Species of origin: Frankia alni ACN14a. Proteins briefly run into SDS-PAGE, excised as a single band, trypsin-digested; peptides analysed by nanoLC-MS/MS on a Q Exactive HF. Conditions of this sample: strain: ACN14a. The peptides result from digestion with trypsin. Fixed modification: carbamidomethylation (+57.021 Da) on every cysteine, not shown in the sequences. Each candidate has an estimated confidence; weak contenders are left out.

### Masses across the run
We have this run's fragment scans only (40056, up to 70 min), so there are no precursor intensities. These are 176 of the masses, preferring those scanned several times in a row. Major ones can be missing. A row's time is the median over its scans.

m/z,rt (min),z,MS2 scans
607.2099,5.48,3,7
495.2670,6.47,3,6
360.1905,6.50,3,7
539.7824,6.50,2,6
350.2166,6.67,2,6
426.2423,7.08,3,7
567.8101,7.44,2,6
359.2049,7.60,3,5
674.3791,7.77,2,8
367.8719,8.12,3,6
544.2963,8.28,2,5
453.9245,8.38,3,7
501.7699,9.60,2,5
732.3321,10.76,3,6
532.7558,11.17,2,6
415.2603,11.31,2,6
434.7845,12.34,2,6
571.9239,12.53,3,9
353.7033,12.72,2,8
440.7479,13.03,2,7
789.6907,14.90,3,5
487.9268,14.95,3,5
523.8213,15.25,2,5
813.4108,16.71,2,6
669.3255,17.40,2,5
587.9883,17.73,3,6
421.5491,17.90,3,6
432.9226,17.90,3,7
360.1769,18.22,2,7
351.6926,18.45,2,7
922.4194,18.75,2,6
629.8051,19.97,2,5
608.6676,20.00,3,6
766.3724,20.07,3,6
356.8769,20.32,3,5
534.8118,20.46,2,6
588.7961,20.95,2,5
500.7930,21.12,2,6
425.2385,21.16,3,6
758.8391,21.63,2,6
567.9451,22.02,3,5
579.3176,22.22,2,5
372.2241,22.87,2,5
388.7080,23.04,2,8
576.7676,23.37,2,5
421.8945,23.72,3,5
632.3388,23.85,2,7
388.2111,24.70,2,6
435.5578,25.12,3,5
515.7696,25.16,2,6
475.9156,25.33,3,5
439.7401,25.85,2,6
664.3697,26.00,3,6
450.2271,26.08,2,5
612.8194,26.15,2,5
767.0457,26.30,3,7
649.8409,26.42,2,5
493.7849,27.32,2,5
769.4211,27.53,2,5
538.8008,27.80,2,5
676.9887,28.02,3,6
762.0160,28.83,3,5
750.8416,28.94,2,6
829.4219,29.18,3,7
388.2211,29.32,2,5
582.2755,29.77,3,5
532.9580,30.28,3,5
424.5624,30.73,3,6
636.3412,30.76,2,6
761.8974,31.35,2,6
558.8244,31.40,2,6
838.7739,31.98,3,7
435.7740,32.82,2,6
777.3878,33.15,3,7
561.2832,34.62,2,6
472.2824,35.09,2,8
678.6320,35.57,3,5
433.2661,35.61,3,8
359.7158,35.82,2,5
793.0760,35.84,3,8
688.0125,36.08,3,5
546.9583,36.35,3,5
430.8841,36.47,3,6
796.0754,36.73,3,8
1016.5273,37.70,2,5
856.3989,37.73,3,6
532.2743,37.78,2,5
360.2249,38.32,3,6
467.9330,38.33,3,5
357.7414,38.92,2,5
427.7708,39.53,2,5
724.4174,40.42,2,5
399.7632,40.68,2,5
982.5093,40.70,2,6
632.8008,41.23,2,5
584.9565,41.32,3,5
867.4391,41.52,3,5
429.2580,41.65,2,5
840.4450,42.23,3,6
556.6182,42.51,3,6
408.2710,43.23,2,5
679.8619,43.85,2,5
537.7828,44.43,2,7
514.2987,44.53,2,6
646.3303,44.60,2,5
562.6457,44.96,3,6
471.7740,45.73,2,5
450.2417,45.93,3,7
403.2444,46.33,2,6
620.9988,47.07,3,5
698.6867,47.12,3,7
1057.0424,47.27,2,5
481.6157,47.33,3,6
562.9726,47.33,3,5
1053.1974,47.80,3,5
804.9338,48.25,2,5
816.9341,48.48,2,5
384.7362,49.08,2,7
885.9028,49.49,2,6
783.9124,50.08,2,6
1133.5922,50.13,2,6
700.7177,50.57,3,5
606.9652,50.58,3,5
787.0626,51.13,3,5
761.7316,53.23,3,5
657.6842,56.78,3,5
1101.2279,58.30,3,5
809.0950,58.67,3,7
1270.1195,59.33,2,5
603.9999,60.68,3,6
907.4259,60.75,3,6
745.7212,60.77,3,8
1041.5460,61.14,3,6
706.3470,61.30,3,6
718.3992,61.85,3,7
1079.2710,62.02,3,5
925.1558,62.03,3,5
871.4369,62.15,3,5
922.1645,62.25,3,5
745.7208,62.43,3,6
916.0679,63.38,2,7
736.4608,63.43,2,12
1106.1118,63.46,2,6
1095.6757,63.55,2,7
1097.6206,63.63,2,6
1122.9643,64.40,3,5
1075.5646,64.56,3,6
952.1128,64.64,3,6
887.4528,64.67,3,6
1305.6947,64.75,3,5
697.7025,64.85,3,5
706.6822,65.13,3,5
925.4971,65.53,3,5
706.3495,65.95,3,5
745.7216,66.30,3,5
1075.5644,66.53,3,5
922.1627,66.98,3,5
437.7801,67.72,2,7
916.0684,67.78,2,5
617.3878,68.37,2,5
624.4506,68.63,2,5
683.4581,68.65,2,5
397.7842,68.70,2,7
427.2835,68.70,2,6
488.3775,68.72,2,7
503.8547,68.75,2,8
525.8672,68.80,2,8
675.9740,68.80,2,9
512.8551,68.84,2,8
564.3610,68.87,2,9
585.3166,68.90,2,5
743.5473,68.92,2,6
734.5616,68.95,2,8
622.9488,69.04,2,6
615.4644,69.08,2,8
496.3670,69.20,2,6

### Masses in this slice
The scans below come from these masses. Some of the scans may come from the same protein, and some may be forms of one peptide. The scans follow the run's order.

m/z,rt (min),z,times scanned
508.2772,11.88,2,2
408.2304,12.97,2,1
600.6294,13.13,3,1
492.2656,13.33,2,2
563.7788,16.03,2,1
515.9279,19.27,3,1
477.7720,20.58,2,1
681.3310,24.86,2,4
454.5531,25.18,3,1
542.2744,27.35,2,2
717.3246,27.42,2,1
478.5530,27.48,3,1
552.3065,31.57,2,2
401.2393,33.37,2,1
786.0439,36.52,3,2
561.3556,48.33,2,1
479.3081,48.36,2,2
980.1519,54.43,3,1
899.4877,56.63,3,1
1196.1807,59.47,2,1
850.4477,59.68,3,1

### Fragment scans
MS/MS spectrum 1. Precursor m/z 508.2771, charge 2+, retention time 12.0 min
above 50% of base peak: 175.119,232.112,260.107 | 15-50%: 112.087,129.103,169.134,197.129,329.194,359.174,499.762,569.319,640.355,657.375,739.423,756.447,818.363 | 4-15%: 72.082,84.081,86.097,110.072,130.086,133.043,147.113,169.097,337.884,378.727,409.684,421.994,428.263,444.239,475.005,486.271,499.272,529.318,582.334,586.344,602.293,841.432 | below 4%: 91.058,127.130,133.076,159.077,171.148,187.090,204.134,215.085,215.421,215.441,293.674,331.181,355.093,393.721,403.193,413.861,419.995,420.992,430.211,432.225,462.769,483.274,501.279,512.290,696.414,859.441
Peaks accounted for: y1 175.119; y4 529.318; y5 586.344; y5++ 293.674; y6 657.375; y6++ 329.194; y7 756.447; y7++ 378.727; y8++ 428.263; b2 260.107; b3 359.174; b4 430.211; b8 841.432; y4-NH3 512.290; y5-NH3 569.319; y6-NH3 640.355; y7-NH3 739.423; a1 133.043; a2 232.112; a3 331.181; prec-H2O++ 499.272; prec-NH3++ 499.762; imm V 72.082; imm R-NH3 112.087
Possible sequences:
1. CVVAGPTRR, probability 99%
Protein: Glycosyl hydrolase (glgX, Q0RDG1)

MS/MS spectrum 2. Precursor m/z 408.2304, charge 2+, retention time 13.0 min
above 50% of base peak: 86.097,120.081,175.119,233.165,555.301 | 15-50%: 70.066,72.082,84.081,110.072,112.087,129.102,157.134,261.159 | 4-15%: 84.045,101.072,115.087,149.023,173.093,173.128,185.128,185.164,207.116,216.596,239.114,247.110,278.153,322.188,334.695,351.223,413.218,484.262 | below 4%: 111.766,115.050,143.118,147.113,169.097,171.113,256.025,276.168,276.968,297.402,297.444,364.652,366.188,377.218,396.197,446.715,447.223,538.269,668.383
Peaks accounted for: y1 175.119; y2 276.168; y4 484.262; y5 555.301; y5++ 278.153; y6 668.383; y6++ 334.695; b2 261.159; y3-NH3 396.197; y5-NH3 538.269; a2 233.165; LA-CO internal 157.134; LA internal 185.128; HT internal 239.114; imm L/I 86.097; imm H 110.072; imm R-NH3 112.087; imm F 120.081
Possible sequences:
1. FLAAHTR, probability 99%
Protein: Pyridoxamine 5'-phosphate oxidase N-terminal domain-containing protein (FRAAL3999, Q0RIM7)

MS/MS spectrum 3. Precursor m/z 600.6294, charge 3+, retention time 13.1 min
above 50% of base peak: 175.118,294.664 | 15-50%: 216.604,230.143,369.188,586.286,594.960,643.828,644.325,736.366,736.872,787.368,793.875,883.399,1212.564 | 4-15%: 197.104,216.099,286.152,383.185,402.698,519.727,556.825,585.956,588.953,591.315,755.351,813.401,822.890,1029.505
Peaks accounted for: y1 175.118; y3++ 230.143; y4++ 294.664; y6++ 402.698; y12++ 643.828; y14++ 736.366; y15++ 793.875; b8 755.351; b10 883.399; b13 1212.564; b16++ 813.401; y4-NH3++ 286.152; y6-NH3 787.368; y11-H2O++ 591.315; b2-NH3 197.104; prec-NH3+++ 594.960; QS internal 216.099; y12++ M+1 644.325; y14++ M+1 736.872
Possible sequences:
1. GRDGQSPGAGLTDEQRR, probability 99%
Protein: Pyridoxamine 5'-phosphate oxidase N-terminal domain-containing protein (FRAAL3999, Q0RIM7)

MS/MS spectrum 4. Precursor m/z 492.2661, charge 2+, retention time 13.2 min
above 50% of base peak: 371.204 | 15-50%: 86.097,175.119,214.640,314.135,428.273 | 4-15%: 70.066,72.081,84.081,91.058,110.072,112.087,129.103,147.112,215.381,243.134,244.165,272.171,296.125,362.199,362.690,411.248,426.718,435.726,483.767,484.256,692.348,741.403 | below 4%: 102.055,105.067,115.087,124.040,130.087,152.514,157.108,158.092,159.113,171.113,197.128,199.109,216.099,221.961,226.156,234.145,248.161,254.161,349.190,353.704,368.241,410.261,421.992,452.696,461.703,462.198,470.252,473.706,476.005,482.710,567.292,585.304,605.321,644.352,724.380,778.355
Peaks accounted for: y1 175.119; y3 428.273; y5 644.352; y6 741.403; y6++ 371.204; y7++ 435.726; b2 243.134; y1-H2O 157.108; y1-NH3 158.092; y3-H2O 410.261; y3-NH3 411.248; y6-NH3 724.380; y6-H2O++ 362.199; y6-NH3++ 362.690; y7-H2O++ 426.718; PT-CO internal 171.113; PT internal 199.109; PR internal 254.161; PTD-H2O internal 296.125; PTD internal 314.135; PTDPR internal 567.292; imm P 70.066; imm L/I 86.097; imm E 102.055; imm R-NH3 112.087
Possible sequences:
1. LEPTDPRR, probability 90%
Protein: Glycosyl hydrolase (glgX, Q0RDG1)

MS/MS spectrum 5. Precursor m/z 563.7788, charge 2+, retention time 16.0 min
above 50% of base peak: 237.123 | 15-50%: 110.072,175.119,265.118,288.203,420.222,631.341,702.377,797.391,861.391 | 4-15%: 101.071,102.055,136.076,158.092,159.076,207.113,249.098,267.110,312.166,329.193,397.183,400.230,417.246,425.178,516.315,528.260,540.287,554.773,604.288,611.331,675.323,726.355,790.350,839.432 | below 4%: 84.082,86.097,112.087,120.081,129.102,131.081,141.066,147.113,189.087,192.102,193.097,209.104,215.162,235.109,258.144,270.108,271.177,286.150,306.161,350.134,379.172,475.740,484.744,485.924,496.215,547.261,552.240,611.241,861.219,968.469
Peaks accounted for: y1 175.119; y2 288.203; y3 417.246; y4 516.315; y5 631.341; y6 702.377; y7 839.432; y7++ 420.222; y8++ 484.744; y9++ 528.260; b2 159.076; b4 425.178; b5 496.215; b6 611.241; y1-NH3 158.092; y2-NH3 271.177; y8-H2O++ 475.740; b2-H2O 141.066; b3-H2O 270.108; a2 131.081; a4 397.183; prec-H2O++ 554.773; imm L/I 86.097; imm E 102.055; imm H 110.072; imm R-NH3 112.087
Possible sequences:
1. ASEHADVEIR, probability 99%
Protein: Flavin-dependent thymidylate synthase (thyX, Q0RDU1)
Further peaks fit a co-eluting peptide: TYADAGM(ox)APGR (2+), giving b2 265.118; y3 329.193; y4 400.230; y6 604.288; y7 675.323; y8 790.350; y9 861.391

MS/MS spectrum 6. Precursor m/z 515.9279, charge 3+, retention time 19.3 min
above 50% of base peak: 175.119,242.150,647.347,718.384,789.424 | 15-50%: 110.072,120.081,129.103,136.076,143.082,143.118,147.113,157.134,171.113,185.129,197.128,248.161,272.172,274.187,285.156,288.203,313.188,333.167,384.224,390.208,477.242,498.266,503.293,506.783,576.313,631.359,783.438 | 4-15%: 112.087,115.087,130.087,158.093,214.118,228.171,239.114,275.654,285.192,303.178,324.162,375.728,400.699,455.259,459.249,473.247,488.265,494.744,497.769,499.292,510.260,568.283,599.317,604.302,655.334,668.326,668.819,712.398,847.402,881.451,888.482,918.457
Peaks accounted for: y1 175.119; y2 303.178; y3 390.208; y4 503.293; y5 631.359; y6 718.384; y7 881.451; b5++ 333.167; y1-NH3 158.093; b5-H2O++ 324.162; imm H 110.072; imm R-NH3 112.087; imm F 120.081; imm Y 136.076
Possible sequences:
1. HRHFSYSQLSQR, probability 99%
Protein: Flavin-dependent thymidylate synthase (thyX, Q0RDU1)
Further peaks fit a co-eluting peptide: AAVAAAVSSGAR (2+), giving b2 143.082; b3 242.150; b4 313.188; b5 384.224; b6 455.259; y5 477.242; y6 576.313; y7 647.347; y9 789.424

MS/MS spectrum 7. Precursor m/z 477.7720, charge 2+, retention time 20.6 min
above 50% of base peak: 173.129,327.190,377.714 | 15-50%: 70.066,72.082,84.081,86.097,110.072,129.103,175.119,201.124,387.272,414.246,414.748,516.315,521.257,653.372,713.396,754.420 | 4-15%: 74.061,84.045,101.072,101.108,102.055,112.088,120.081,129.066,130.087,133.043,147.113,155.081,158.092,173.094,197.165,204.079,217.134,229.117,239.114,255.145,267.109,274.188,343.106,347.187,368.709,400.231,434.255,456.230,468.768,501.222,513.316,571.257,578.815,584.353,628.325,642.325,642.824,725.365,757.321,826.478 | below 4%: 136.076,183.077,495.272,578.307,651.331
Peaks accounted for: y1 175.119; y2 274.188; y3 387.272; y4 516.315; y5 653.372; y5++ 327.190; y6 754.420; y6++ 377.714; y7++ 434.255; b2 201.124; y1-NH3 158.092; y6-H2O++ 368.709; a2 173.129; prec-H2O++ 468.768; TH internal 239.114; HE internal 267.109; imm V 72.082; imm T 74.061; imm E-H2O 84.045; imm L/I 86.097; imm E 102.055; imm H 110.072; imm R-NH3 112.088
Possible sequences:
1. SLTHELVR, probability 99%
Protein: Flavin-dependent thymidylate synthase (thyX, Q0RDU1)

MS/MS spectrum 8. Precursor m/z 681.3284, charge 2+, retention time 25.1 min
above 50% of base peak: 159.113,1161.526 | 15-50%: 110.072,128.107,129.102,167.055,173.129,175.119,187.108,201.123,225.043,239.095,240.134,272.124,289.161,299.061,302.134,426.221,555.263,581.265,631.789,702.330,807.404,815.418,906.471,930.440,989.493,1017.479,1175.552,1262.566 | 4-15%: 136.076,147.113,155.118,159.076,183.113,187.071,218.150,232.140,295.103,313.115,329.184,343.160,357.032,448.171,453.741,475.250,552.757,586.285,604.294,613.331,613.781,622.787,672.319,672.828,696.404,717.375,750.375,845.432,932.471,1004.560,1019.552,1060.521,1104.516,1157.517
Peaks accounted for: y1 175.119; y2 232.140; y3 289.161; y4 426.221; y5 555.263; y6 702.330; y7 815.418; y8 930.440; y9 1017.479; y10 1104.516; y10++ 552.757; y11 1161.526; y11++ 581.265; y12 1262.566; y12++ 631.789; b2 201.123; y6-NH3++ 343.160; y12-H2O++ 622.787; b2-H2O 183.113; b3-H2O 240.134; a2 173.129; prec-H2O++ 672.319; TG internal 159.076; imm H 110.072
Possible sequences:
1. VTGSSDLFEHGGR, probability 99%
Protein: Glycosyl hydrolase (glgX, Q0RDG1)
Further peaks fit a co-eluting peptide: SVDAGSQIEQEAK (2+), giving y1 147.113; b2 187.108; y2 218.150; b3 302.134; y4 475.250; y5 604.294; y6 717.375; y7 845.432; y8 932.471; y9 989.493; y10 1060.521; y11 1175.552

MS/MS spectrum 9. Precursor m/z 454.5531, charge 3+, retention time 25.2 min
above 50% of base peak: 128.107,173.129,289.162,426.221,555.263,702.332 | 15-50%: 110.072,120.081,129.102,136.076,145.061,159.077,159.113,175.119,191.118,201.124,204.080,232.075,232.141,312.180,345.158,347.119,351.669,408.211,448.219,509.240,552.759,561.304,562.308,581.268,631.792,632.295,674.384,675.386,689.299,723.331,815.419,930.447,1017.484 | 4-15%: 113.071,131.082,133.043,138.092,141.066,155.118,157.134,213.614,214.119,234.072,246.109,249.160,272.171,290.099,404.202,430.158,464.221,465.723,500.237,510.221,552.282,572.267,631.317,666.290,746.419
The same neutral mass as scan 8, in a different charge state and at about the same time. The peaks in common include that scan's y5, y6, y7, y8, y9, y10++, y11++ and y12++.
Peaks accounted for: y1 175.119; y2 232.141; y3 289.162; y4 426.221; y4++ 213.614; y5 555.263; y6 702.332; y6++ 351.669; y7 815.419; y7++ 408.211; y8 930.447; y8++ 465.723; y9 1017.484; y9++ 509.240; y10++ 552.759; y11++ 581.268; y12++ 631.792; b2 201.124; y9-H2O++ 500.237; y11-H2O++ 572.267; a2 173.129; TG-CO internal 131.082; TG-H2O internal 141.066; GS internal 145.061; TG internal 159.077; TGS internal 246.109; SSD internal 290.099; GSSD internal 347.119; imm H 110.072; imm F 120.081; y12++ M+1 632.295
Possible sequences:
1. VTGSSDLFEHGGR, probability 99%
Protein: Glycosyl hydrolase (glgX, Q0RDG1)

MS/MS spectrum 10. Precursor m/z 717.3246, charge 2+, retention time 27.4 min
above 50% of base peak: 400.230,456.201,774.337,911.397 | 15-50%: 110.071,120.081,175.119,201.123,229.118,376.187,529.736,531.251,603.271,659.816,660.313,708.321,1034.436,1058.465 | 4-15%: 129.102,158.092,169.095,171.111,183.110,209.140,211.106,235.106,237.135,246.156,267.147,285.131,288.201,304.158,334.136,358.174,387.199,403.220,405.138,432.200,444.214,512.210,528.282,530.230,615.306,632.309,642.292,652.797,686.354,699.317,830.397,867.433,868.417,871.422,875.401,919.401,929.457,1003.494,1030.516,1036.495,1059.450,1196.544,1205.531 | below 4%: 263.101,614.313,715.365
Peaks accounted for: y1 175.119; y3 387.199; y5 531.251; y8 774.337; y9 911.397; y9++ 456.201; y10 1058.465; y10++ 529.736; y11 1205.531; y11++ 603.271; b2 229.118; b3 376.187; b5 660.313; y1-NH3 158.092; b2-H2O 211.106; b3-H2O 358.174; a2 201.123; prec-H2O++ 708.321; FFH internal 432.200; imm H 110.071; imm F 120.081
Possible sequences:
1. EVFFHGGESGPDR, probability 99%
Protein: Glycosyl hydrolase (glgX, Q0RDG1)

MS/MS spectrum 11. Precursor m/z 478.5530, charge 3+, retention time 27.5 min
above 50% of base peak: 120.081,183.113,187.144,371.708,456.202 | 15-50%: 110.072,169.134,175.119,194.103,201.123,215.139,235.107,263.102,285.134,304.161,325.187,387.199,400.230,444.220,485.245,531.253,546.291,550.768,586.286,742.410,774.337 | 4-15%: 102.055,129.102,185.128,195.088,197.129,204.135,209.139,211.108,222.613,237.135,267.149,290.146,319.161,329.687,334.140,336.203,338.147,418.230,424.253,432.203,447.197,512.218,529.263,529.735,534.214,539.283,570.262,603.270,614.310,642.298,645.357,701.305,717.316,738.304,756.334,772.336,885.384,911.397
Same neutral mass as scan 10, in a different charge state and at about the same time. The peaks in common include scan 10's y1, y3, y5, y8, y9, y9++, y10++ and y11++.
Peaks accounted for: y1 175.119; y2 290.146; y3 387.199; y3++ 194.103; y4 444.220; y4++ 222.613; y5 531.253; y7 717.316; y8 774.337; y9 911.397; y9++ 456.202; y10++ 529.735; y11++ 603.270; y9-H2O++ 447.197; b2-H2O 211.108; b5-H2O 642.298; b8-H2O 885.384; a1 102.055; a2 201.123; HG internal 195.088; FH internal 285.134; FFH internal 432.203; imm H 110.072; imm F 120.081
Possible sequences:
1. EVFFHGGESGPDR, probability 99%
Protein: Glycosyl hydrolase (glgX, Q0RDG1)

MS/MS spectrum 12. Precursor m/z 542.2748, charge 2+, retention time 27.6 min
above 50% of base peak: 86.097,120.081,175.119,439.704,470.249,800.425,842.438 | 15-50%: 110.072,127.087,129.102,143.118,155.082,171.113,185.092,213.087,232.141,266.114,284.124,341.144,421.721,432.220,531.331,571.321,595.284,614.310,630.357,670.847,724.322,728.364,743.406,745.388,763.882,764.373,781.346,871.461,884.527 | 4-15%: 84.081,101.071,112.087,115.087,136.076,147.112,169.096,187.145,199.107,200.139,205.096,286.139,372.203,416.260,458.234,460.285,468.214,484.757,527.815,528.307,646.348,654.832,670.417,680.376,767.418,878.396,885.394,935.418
Peaks accounted for: y1 175.119; y4 460.285; y5 531.331; y6 646.348; y7 743.406; y7++ 372.203; y8 800.425; y9 871.461; y10++ 484.757; b2 213.087; b3 284.124; b4 341.144; b3-H2O 266.114; a2 185.092; imm L/I 86.097; imm R-NH3 112.087
Possible sequences:
1. DPAGPDAALTR, probability 99%
Protein: Glycosyl hydrolase (glgX, Q0RDG1)
Further peaks fit a co-eluting peptide: FGPGEYGAER (2+), giving b2 205.096; y4 432.220; y5 595.284; y6 724.322; y7 781.346; y8 878.396; y9 935.418

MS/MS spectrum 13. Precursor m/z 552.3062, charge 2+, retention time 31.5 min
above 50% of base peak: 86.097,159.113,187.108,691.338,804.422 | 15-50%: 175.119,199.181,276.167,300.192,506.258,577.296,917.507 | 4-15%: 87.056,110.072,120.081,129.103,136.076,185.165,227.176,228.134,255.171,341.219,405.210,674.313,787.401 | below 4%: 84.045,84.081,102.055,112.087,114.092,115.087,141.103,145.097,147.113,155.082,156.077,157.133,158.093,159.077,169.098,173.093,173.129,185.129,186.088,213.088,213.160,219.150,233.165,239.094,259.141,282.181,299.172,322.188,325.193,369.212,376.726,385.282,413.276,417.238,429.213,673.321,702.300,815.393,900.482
Peaks accounted for: y1 175.119; y2 276.167; y3 405.210; y4 506.258; y5 577.296; y6 691.338; y7 804.422; y8 917.507; b2 187.108; b3 300.192; b4 413.276; y1-NH3 158.093; y2-NH3 259.141; y6-H2O 673.321; y6-NH3 674.313; y7-NH3 787.401; y8-NH3 900.482; b2-H2O 169.098; b3-H2O 282.181; a2 159.113; a4 385.282; AT-CO internal 145.097; AT-H2O internal 155.082; AT internal 173.093; VL-CO internal 185.165; NA internal 186.088; LL-CO internal 199.181; VL internal 213.160; LL internal 227.176; LN internal 228.134; LNA internal 299.172; LLN internal 341.219; imm E-H2O 84.045; imm L/I 86.097; imm N 87.056; imm E 102.055; imm R-NH3 112.087
Possible sequences:
1. SVLLNATETR, probability 99%
Protein: Flavin-dependent thymidylate synthase (thyX, Q0RDU1)

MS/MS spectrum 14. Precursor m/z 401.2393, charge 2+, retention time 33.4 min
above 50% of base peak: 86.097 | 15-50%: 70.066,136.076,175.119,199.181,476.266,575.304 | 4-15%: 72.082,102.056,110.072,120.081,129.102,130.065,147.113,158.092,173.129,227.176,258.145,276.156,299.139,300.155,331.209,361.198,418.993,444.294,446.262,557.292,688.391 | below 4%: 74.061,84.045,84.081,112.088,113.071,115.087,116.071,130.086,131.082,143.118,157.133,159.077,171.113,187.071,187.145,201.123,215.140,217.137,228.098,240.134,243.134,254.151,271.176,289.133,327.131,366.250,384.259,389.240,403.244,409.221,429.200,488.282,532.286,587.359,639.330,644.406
Peaks accounted for: y1 147.113; y2 276.156; y3 389.240; y4 446.262; y5 575.304; y6 688.391; b2 227.176; y1-H2O 129.102; y1-NH3 130.086; y2-H2O 258.145; y5-H2O 557.292; a2 199.181; GL-CO internal 143.118; EG-CO internal 159.077; GL internal 171.113; EG internal 187.071; LE-CO internal 215.140; LE internal 243.134; LEG internal 300.155; EGLE internal 429.200; imm E-H2O 84.045; imm K-NH3 84.081; imm L/I 86.097; imm E 102.056
Possible sequences:
1. LLEGLEK, probability 99%
Protein: Flavin-dependent thymidylate synthase (thyX, Q0RDU1)

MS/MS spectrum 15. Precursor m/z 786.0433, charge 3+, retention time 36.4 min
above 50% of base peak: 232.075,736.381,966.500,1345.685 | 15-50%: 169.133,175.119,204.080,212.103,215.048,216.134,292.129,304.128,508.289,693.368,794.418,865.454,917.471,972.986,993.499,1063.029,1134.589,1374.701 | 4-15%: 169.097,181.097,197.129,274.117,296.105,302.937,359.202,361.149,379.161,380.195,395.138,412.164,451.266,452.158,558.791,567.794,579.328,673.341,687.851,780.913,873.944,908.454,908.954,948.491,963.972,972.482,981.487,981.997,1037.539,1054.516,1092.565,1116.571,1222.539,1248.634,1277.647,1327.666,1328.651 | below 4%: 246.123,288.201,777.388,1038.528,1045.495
Peaks accounted for: y1 175.119; y2 288.201; y3 451.266; y4 508.289; y5 579.328; y6 693.368; y7 794.418; y8 865.454; y9 966.500; y10 1037.539; y11 1134.589; y11++ 567.794; y12 1248.634; y13 1345.685; y13++ 673.341; y15++ 780.913; y16++ 873.944; y17++ 917.471; y18++ 981.487; y19++ 1063.029; b2 232.075; b3 395.138; b10 1222.539; y7-NH3 777.388; y9-H2O 948.491; y11-H2O 1116.571; y11-H2O++ 558.791; y13-H2O 1327.666; y13-NH3 1328.651; y17-H2O++ 908.454; y17-NH3++ 908.954; y18-H2O++ 972.482; y18-NH3++ 972.986; y19-NH3++ 1054.516; a2 204.080; PA internal 169.097; PN internal 212.103; SK internal 216.134; SW-CO internal 246.123; SW internal 274.117; YQ internal 292.129; SWS internal 361.149; YQS internal 379.161; PNPA internal 380.195; CYQ internal 452.158; y18++ M+1 981.997
Possible sequences:
1. ACYQSWSKPNPATATNAGYLR, probability 99%
Protein: Flavin-dependent thymidylate synthase (thyX, Q0RDU1)
Further peaks fit a co-eluting peptide: VPPGQVYTQIESPR (2+), giving b2 197.129; y3 359.202; y8 993.499; y9 1092.565; y11 1277.647; y12 1374.701

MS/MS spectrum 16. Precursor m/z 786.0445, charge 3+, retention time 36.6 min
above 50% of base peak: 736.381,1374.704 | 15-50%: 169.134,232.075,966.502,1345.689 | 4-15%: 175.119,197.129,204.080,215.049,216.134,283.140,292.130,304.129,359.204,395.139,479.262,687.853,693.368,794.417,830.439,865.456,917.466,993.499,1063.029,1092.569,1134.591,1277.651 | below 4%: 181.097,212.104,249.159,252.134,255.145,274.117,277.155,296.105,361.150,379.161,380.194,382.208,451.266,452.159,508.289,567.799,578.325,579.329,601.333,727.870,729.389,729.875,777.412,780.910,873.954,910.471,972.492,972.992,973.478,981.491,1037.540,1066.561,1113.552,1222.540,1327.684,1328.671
The same precursor as scan 15 and at about the same time. Shared peaks include that scan's y11, y11++, y13, y15++, y16++, y17++, y18++ and y19++.
Peaks accounted for: y1 175.119; y3 451.266; y4 508.289; y5 579.329; y6 693.368; y7 794.417; y8 865.456; y9 966.502; y10 1037.540; y11 1134.591; y11++ 567.799; y13 1345.689; y15++ 780.910; y16++ 873.954; y17++ 917.466; y18++ 981.491; y19++ 1063.029; b2 232.075; b3 395.139; b10 1222.540; y13-H2O 1327.684; y13-NH3 1328.671; y18-H2O++ 972.492; y18-NH3++ 972.992; a2 204.080; NPA internal 283.140; AGY internal 292.130; SWS internal 361.150; YQS internal 379.161; PNPA internal 380.194; CYQ internal 452.159
Possible sequences:
1. ACYQSWSKPNPATATNAGYLR, probability 99%
Protein: Flavin-dependent thymidylate synthase (thyX, Q0RDU1)
Further peaks fit a co-eluting peptide: VPPGQVYTQIESPR (2+), giving b2 197.129; y3 359.204; b5 479.262; y5 601.333; y6 729.389; y7 830.439; y8 993.499; y9 1092.569; y11 1277.651; y12 1374.704

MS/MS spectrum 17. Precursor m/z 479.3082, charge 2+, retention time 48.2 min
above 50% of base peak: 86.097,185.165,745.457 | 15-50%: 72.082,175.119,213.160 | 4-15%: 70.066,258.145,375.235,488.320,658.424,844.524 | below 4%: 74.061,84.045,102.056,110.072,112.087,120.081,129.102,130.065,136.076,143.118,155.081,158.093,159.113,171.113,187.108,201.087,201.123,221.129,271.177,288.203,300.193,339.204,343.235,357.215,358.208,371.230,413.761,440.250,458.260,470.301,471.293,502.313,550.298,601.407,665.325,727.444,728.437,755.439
Peaks accounted for: y1 175.119; y2 288.203; y3 375.235; y4 488.320; y5 601.407; y6 658.424; y7 745.457; y8 844.524; b2 213.160; b3 300.193; b4 357.215; b5 470.301; y1-NH3 158.093; y2-NH3 271.177; y3-NH3 358.208; y4-NH3 471.293; y7-H2O 727.444; y7-NH3 728.437; y8-H2O++ 413.761; b4-H2O 339.204; a2 185.165; GL-CO internal 143.118; VS-CO internal 159.113; GL internal 171.113; VS internal 187.108; IS internal 201.123; SGL internal 258.145; SGLI internal 371.230; imm V 72.082; imm L/I 86.097; imm R-NH3 112.087
Possible sequences:
1. LVSGLISLR, probability 99%
Protein: Glycosyl hydrolase (glgX, Q0RDG1)

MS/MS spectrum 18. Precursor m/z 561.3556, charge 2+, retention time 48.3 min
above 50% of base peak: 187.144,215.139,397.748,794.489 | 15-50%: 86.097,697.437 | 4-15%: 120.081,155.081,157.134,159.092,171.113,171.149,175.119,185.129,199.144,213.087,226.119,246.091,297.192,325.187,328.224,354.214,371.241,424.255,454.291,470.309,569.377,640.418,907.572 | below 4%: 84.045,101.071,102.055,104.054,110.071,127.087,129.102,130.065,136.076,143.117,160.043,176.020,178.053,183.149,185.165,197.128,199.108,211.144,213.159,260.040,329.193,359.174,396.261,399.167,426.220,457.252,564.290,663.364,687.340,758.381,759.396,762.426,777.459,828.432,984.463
Peaks accounted for: y1 175.119; y3 371.241; y4 470.309; y5 569.377; y6 640.418; y7 697.437; y8 794.489; y8++ 397.748; y9 907.572; y9++ 454.291; b2 215.139; b3 328.224; y3-NH3 354.214; y8-NH3 777.459; b2-H2O 197.128; a2 187.144; PG-CO internal 127.087; AV-CO internal 143.117; PG internal 155.081; AV internal 171.113; VV-CO internal 171.149; LP-CO internal 183.149; VV internal 199.144; LP internal 211.144; PGA internal 226.119; PGAV internal 325.187; PGAVV internal 424.255; imm L/I 86.097
Possible sequences:
1. TLLPGAVVPVR, probability 99%
Protein: Glycosyl hydrolase (glgX, Q0RDG1)

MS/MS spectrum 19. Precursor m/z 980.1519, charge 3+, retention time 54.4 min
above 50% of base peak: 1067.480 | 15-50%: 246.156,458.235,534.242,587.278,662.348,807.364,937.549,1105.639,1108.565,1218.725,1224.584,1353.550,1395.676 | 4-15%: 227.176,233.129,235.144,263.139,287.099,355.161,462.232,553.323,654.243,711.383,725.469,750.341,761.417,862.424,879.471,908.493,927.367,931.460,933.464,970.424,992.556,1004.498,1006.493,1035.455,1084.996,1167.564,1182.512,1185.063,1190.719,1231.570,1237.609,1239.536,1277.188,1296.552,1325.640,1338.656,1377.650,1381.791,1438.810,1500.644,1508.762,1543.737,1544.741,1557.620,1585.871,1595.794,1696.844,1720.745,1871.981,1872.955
Peaks accounted for: y2 246.156; y4 458.235; y5 587.278; y6 750.341; y7 807.364; y8 970.424; y9 1067.480; y9++ 534.242; y10 1182.512; y11 1239.536; y12 1296.552; y14 1500.644; y16 1720.745; b2 227.176; b7 725.469; b9 937.549; b11 1105.639; b11++ 553.323; b12 1218.725; b13 1381.791; b14 1438.810; b15 1585.871; b19 1871.981; GGGD internal 287.099
Possible sequences:
1. LLTGALRPDPAIYGFGGGDPYGYEPDAR, probability 99%
Protein: Glycosyl hydrolase (glgX, Q0RDG1)
Further peaks fit a co-eluting peptide: GVGGDDGPGTNPEQLFATGYAACFHSALK (3+), giving y7 862.424; y8 933.464; y9 1004.498; y10 1167.564; y11 1224.584; y12 1325.640; y14 1543.737

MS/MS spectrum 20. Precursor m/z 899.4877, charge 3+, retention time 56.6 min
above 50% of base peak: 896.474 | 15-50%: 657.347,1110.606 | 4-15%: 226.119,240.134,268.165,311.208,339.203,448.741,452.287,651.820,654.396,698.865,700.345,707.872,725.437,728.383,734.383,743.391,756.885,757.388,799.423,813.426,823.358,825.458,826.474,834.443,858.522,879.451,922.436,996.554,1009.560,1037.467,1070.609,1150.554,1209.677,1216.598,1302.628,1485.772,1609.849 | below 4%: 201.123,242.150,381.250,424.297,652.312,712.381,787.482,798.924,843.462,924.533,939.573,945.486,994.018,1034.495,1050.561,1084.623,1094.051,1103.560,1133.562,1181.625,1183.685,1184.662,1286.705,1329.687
Peaks accounted for: y5 657.347; y6 728.383; y7 799.423; y8 896.474; y8++ 448.741; y9 1009.560; y10 1110.606; y11 1209.677; b3 226.119; b4 339.203; b5 452.287; b9 858.522; b11 1070.609; b15++ 707.872; b16 1485.772; b16++ 743.391; y8-NH3 879.451; b15-H2O++ 698.865; b16-H2O++ 734.383; b18-H2O++ 834.443; a4 311.208; VT internal 201.123; PAA internal 240.134; PGL internal 268.165; PGLL internal 381.250
Possible sequences:
1. APGLLGVIHPDGADTAVTLPAAPWAQR with an M+2 precursor, probability 99%
Protein: Glycosyl hydrolase (glgX, Q0RDG1)

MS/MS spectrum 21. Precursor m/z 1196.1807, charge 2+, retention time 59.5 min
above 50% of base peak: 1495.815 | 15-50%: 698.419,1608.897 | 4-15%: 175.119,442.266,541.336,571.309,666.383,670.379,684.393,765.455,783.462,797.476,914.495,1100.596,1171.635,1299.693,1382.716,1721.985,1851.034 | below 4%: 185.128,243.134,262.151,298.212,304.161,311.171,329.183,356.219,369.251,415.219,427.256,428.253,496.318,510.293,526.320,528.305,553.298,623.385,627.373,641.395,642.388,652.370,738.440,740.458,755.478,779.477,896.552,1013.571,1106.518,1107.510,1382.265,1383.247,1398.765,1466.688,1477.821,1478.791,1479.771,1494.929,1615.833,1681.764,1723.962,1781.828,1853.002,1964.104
Peaks accounted for: y1 175.119; y2 304.161; y6 698.419; y8 914.495; y9 1013.571; y10 1100.596; y11 1171.635; y12 1299.693; y13 1398.765; y14 1495.815; y15 1608.897; y16 1721.985; y17 1851.034; y18 1964.104; b5 428.253; b6 541.336; b7 670.379; b8 783.462; b9 896.552; y14-NH3 1478.791; b7-H2O 652.370; b8-H2O 765.455; a7 642.388; AL internal 185.128; LE internal 243.134; ALL internal 298.212; GVTA internal 329.183; LEL internal 356.219; TALE internal 415.219; ALEL internal 427.256
Possible sequences:
1. VGVTALELLPVQASVSEPALLER, probability 99%
Protein: Glycosyl hydrolase (glgX, Q0RDG1)

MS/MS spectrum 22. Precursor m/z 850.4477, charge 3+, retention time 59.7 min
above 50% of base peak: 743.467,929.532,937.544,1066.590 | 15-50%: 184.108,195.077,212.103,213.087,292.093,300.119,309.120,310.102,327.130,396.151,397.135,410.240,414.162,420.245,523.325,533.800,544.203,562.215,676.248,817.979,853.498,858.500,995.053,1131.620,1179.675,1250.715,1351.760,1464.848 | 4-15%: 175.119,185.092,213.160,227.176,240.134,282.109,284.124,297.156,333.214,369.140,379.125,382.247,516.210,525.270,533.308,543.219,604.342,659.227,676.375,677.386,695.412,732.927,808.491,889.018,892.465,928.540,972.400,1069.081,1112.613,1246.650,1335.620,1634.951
Peaks accounted for: y3 333.214; y4 420.245; y7 743.467; y8 858.500; y9 929.532; y10 1066.590; y10++ 533.800; y11 1179.675; y12 1250.715; y13 1351.760; y14 1464.848; y14++ 732.927; y16 1634.951; y16++ 817.979; y17++ 853.498; y18++ 889.018; y19++ 937.544; y20++ 995.053; b2 212.103; b3 327.130; b4 414.162; b10 972.400; y19-H2O++ 928.540; b2-NH3 195.077; b3-H2O 309.120; b3-NH3 310.102; b4-H2O 396.151; b4-NH3 397.135; b5-H2O 543.219; b5-NH3 544.203; b6-NH3 659.227; a2 184.108; PD-CO internal 185.092; PD internal 213.087; LL internal 227.176; PAA internal 240.134; PDS-H2O internal 282.109; DPA internal 284.124; PAAG internal 297.156; PDS internal 300.119; PAAGL internal 410.240; PAAGLL internal 523.325; PDSFD internal 562.215
Possible sequences:
1. NPDSFDPAAGLLTAIHADPLLSSVK, probability 99%
Protein: Glycosyl hydrolase (glgX, Q0RDG1)

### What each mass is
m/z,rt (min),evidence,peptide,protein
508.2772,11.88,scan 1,CVVAGPTRR,glgX
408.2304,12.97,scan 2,FLAAHTR,Pyridoxamine 5'-phosphate oxidase N-terminal domain-containing protein (Q0RIM7)
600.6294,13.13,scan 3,GRDGQSPGAGLTDEQRR,Pyridoxamine 5'-phosphate oxidase N-terminal domain-containing protein (Q0RIM7)
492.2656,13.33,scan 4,LEPTDPRR,glgX
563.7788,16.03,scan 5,ASEHADVEIR,thyX
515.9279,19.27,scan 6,HRHFSYSQLSQR,thyX
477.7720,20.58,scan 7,SLTHELVR,thyX
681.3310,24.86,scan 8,VTGSSDLFEHGGR,glgX
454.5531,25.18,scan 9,VTGSSDLFEHGGR,glgX
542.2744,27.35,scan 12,DPAGPDAALTR,glgX
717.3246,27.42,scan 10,EVFFHGGESGPDR,glgX
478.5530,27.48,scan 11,EVFFHGGESGPDR,glgX
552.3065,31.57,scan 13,SVLLNATETR,thyX
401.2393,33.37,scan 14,LLEGLEK,thyX
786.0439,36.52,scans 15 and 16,ACYQSWSKPNPATATNAGYLR,thyX
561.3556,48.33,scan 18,TLLPGAVVPVR,glgX
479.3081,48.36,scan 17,LVSGLISLR,glgX
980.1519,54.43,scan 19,LLTGALRPDPAIYGFGGGDPYGYEPDAR,glgX
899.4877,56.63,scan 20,APGLLGVIHPDGADTAVTLPAAPWAQR with an M+2 precursor,glgX
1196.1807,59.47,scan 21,VGVTALELLPVQASVSEPALLER,glgX
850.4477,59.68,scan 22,NPDSFDPAAGLLTAIHADPLLSSVK,glgX

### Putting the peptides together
- Scans 1, 4, 8, 9, 10, 11, 12, 17, 18, 19, 20, 21 and 22: 11 peptides of Glycosyl hydrolase (glgX, Q0RDG1). These scans cover residues 104-131, 140-148, 212-234, 310-317, 366-390, 441-453, 589-608, 617-629, 691-717 and 742-752 of its 765 residues.
- Scans 2 and 3: 2 peptides of Pyridoxamine 5'-phosphate oxidase N-terminal domain-containing protein (FRAAL3999, Q0RIM7). These scans cover residues 21-44 of its 203 residues.
- Scans 5, 6, 7, 13, 14, 15 and 16: 6 peptides of Flavin-dependent thymidylate synthase (thyX, Q0RDU1). These scans cover residues 49-69, 95-114, 153-159, 180-189 and 207-216 of its 257 residues.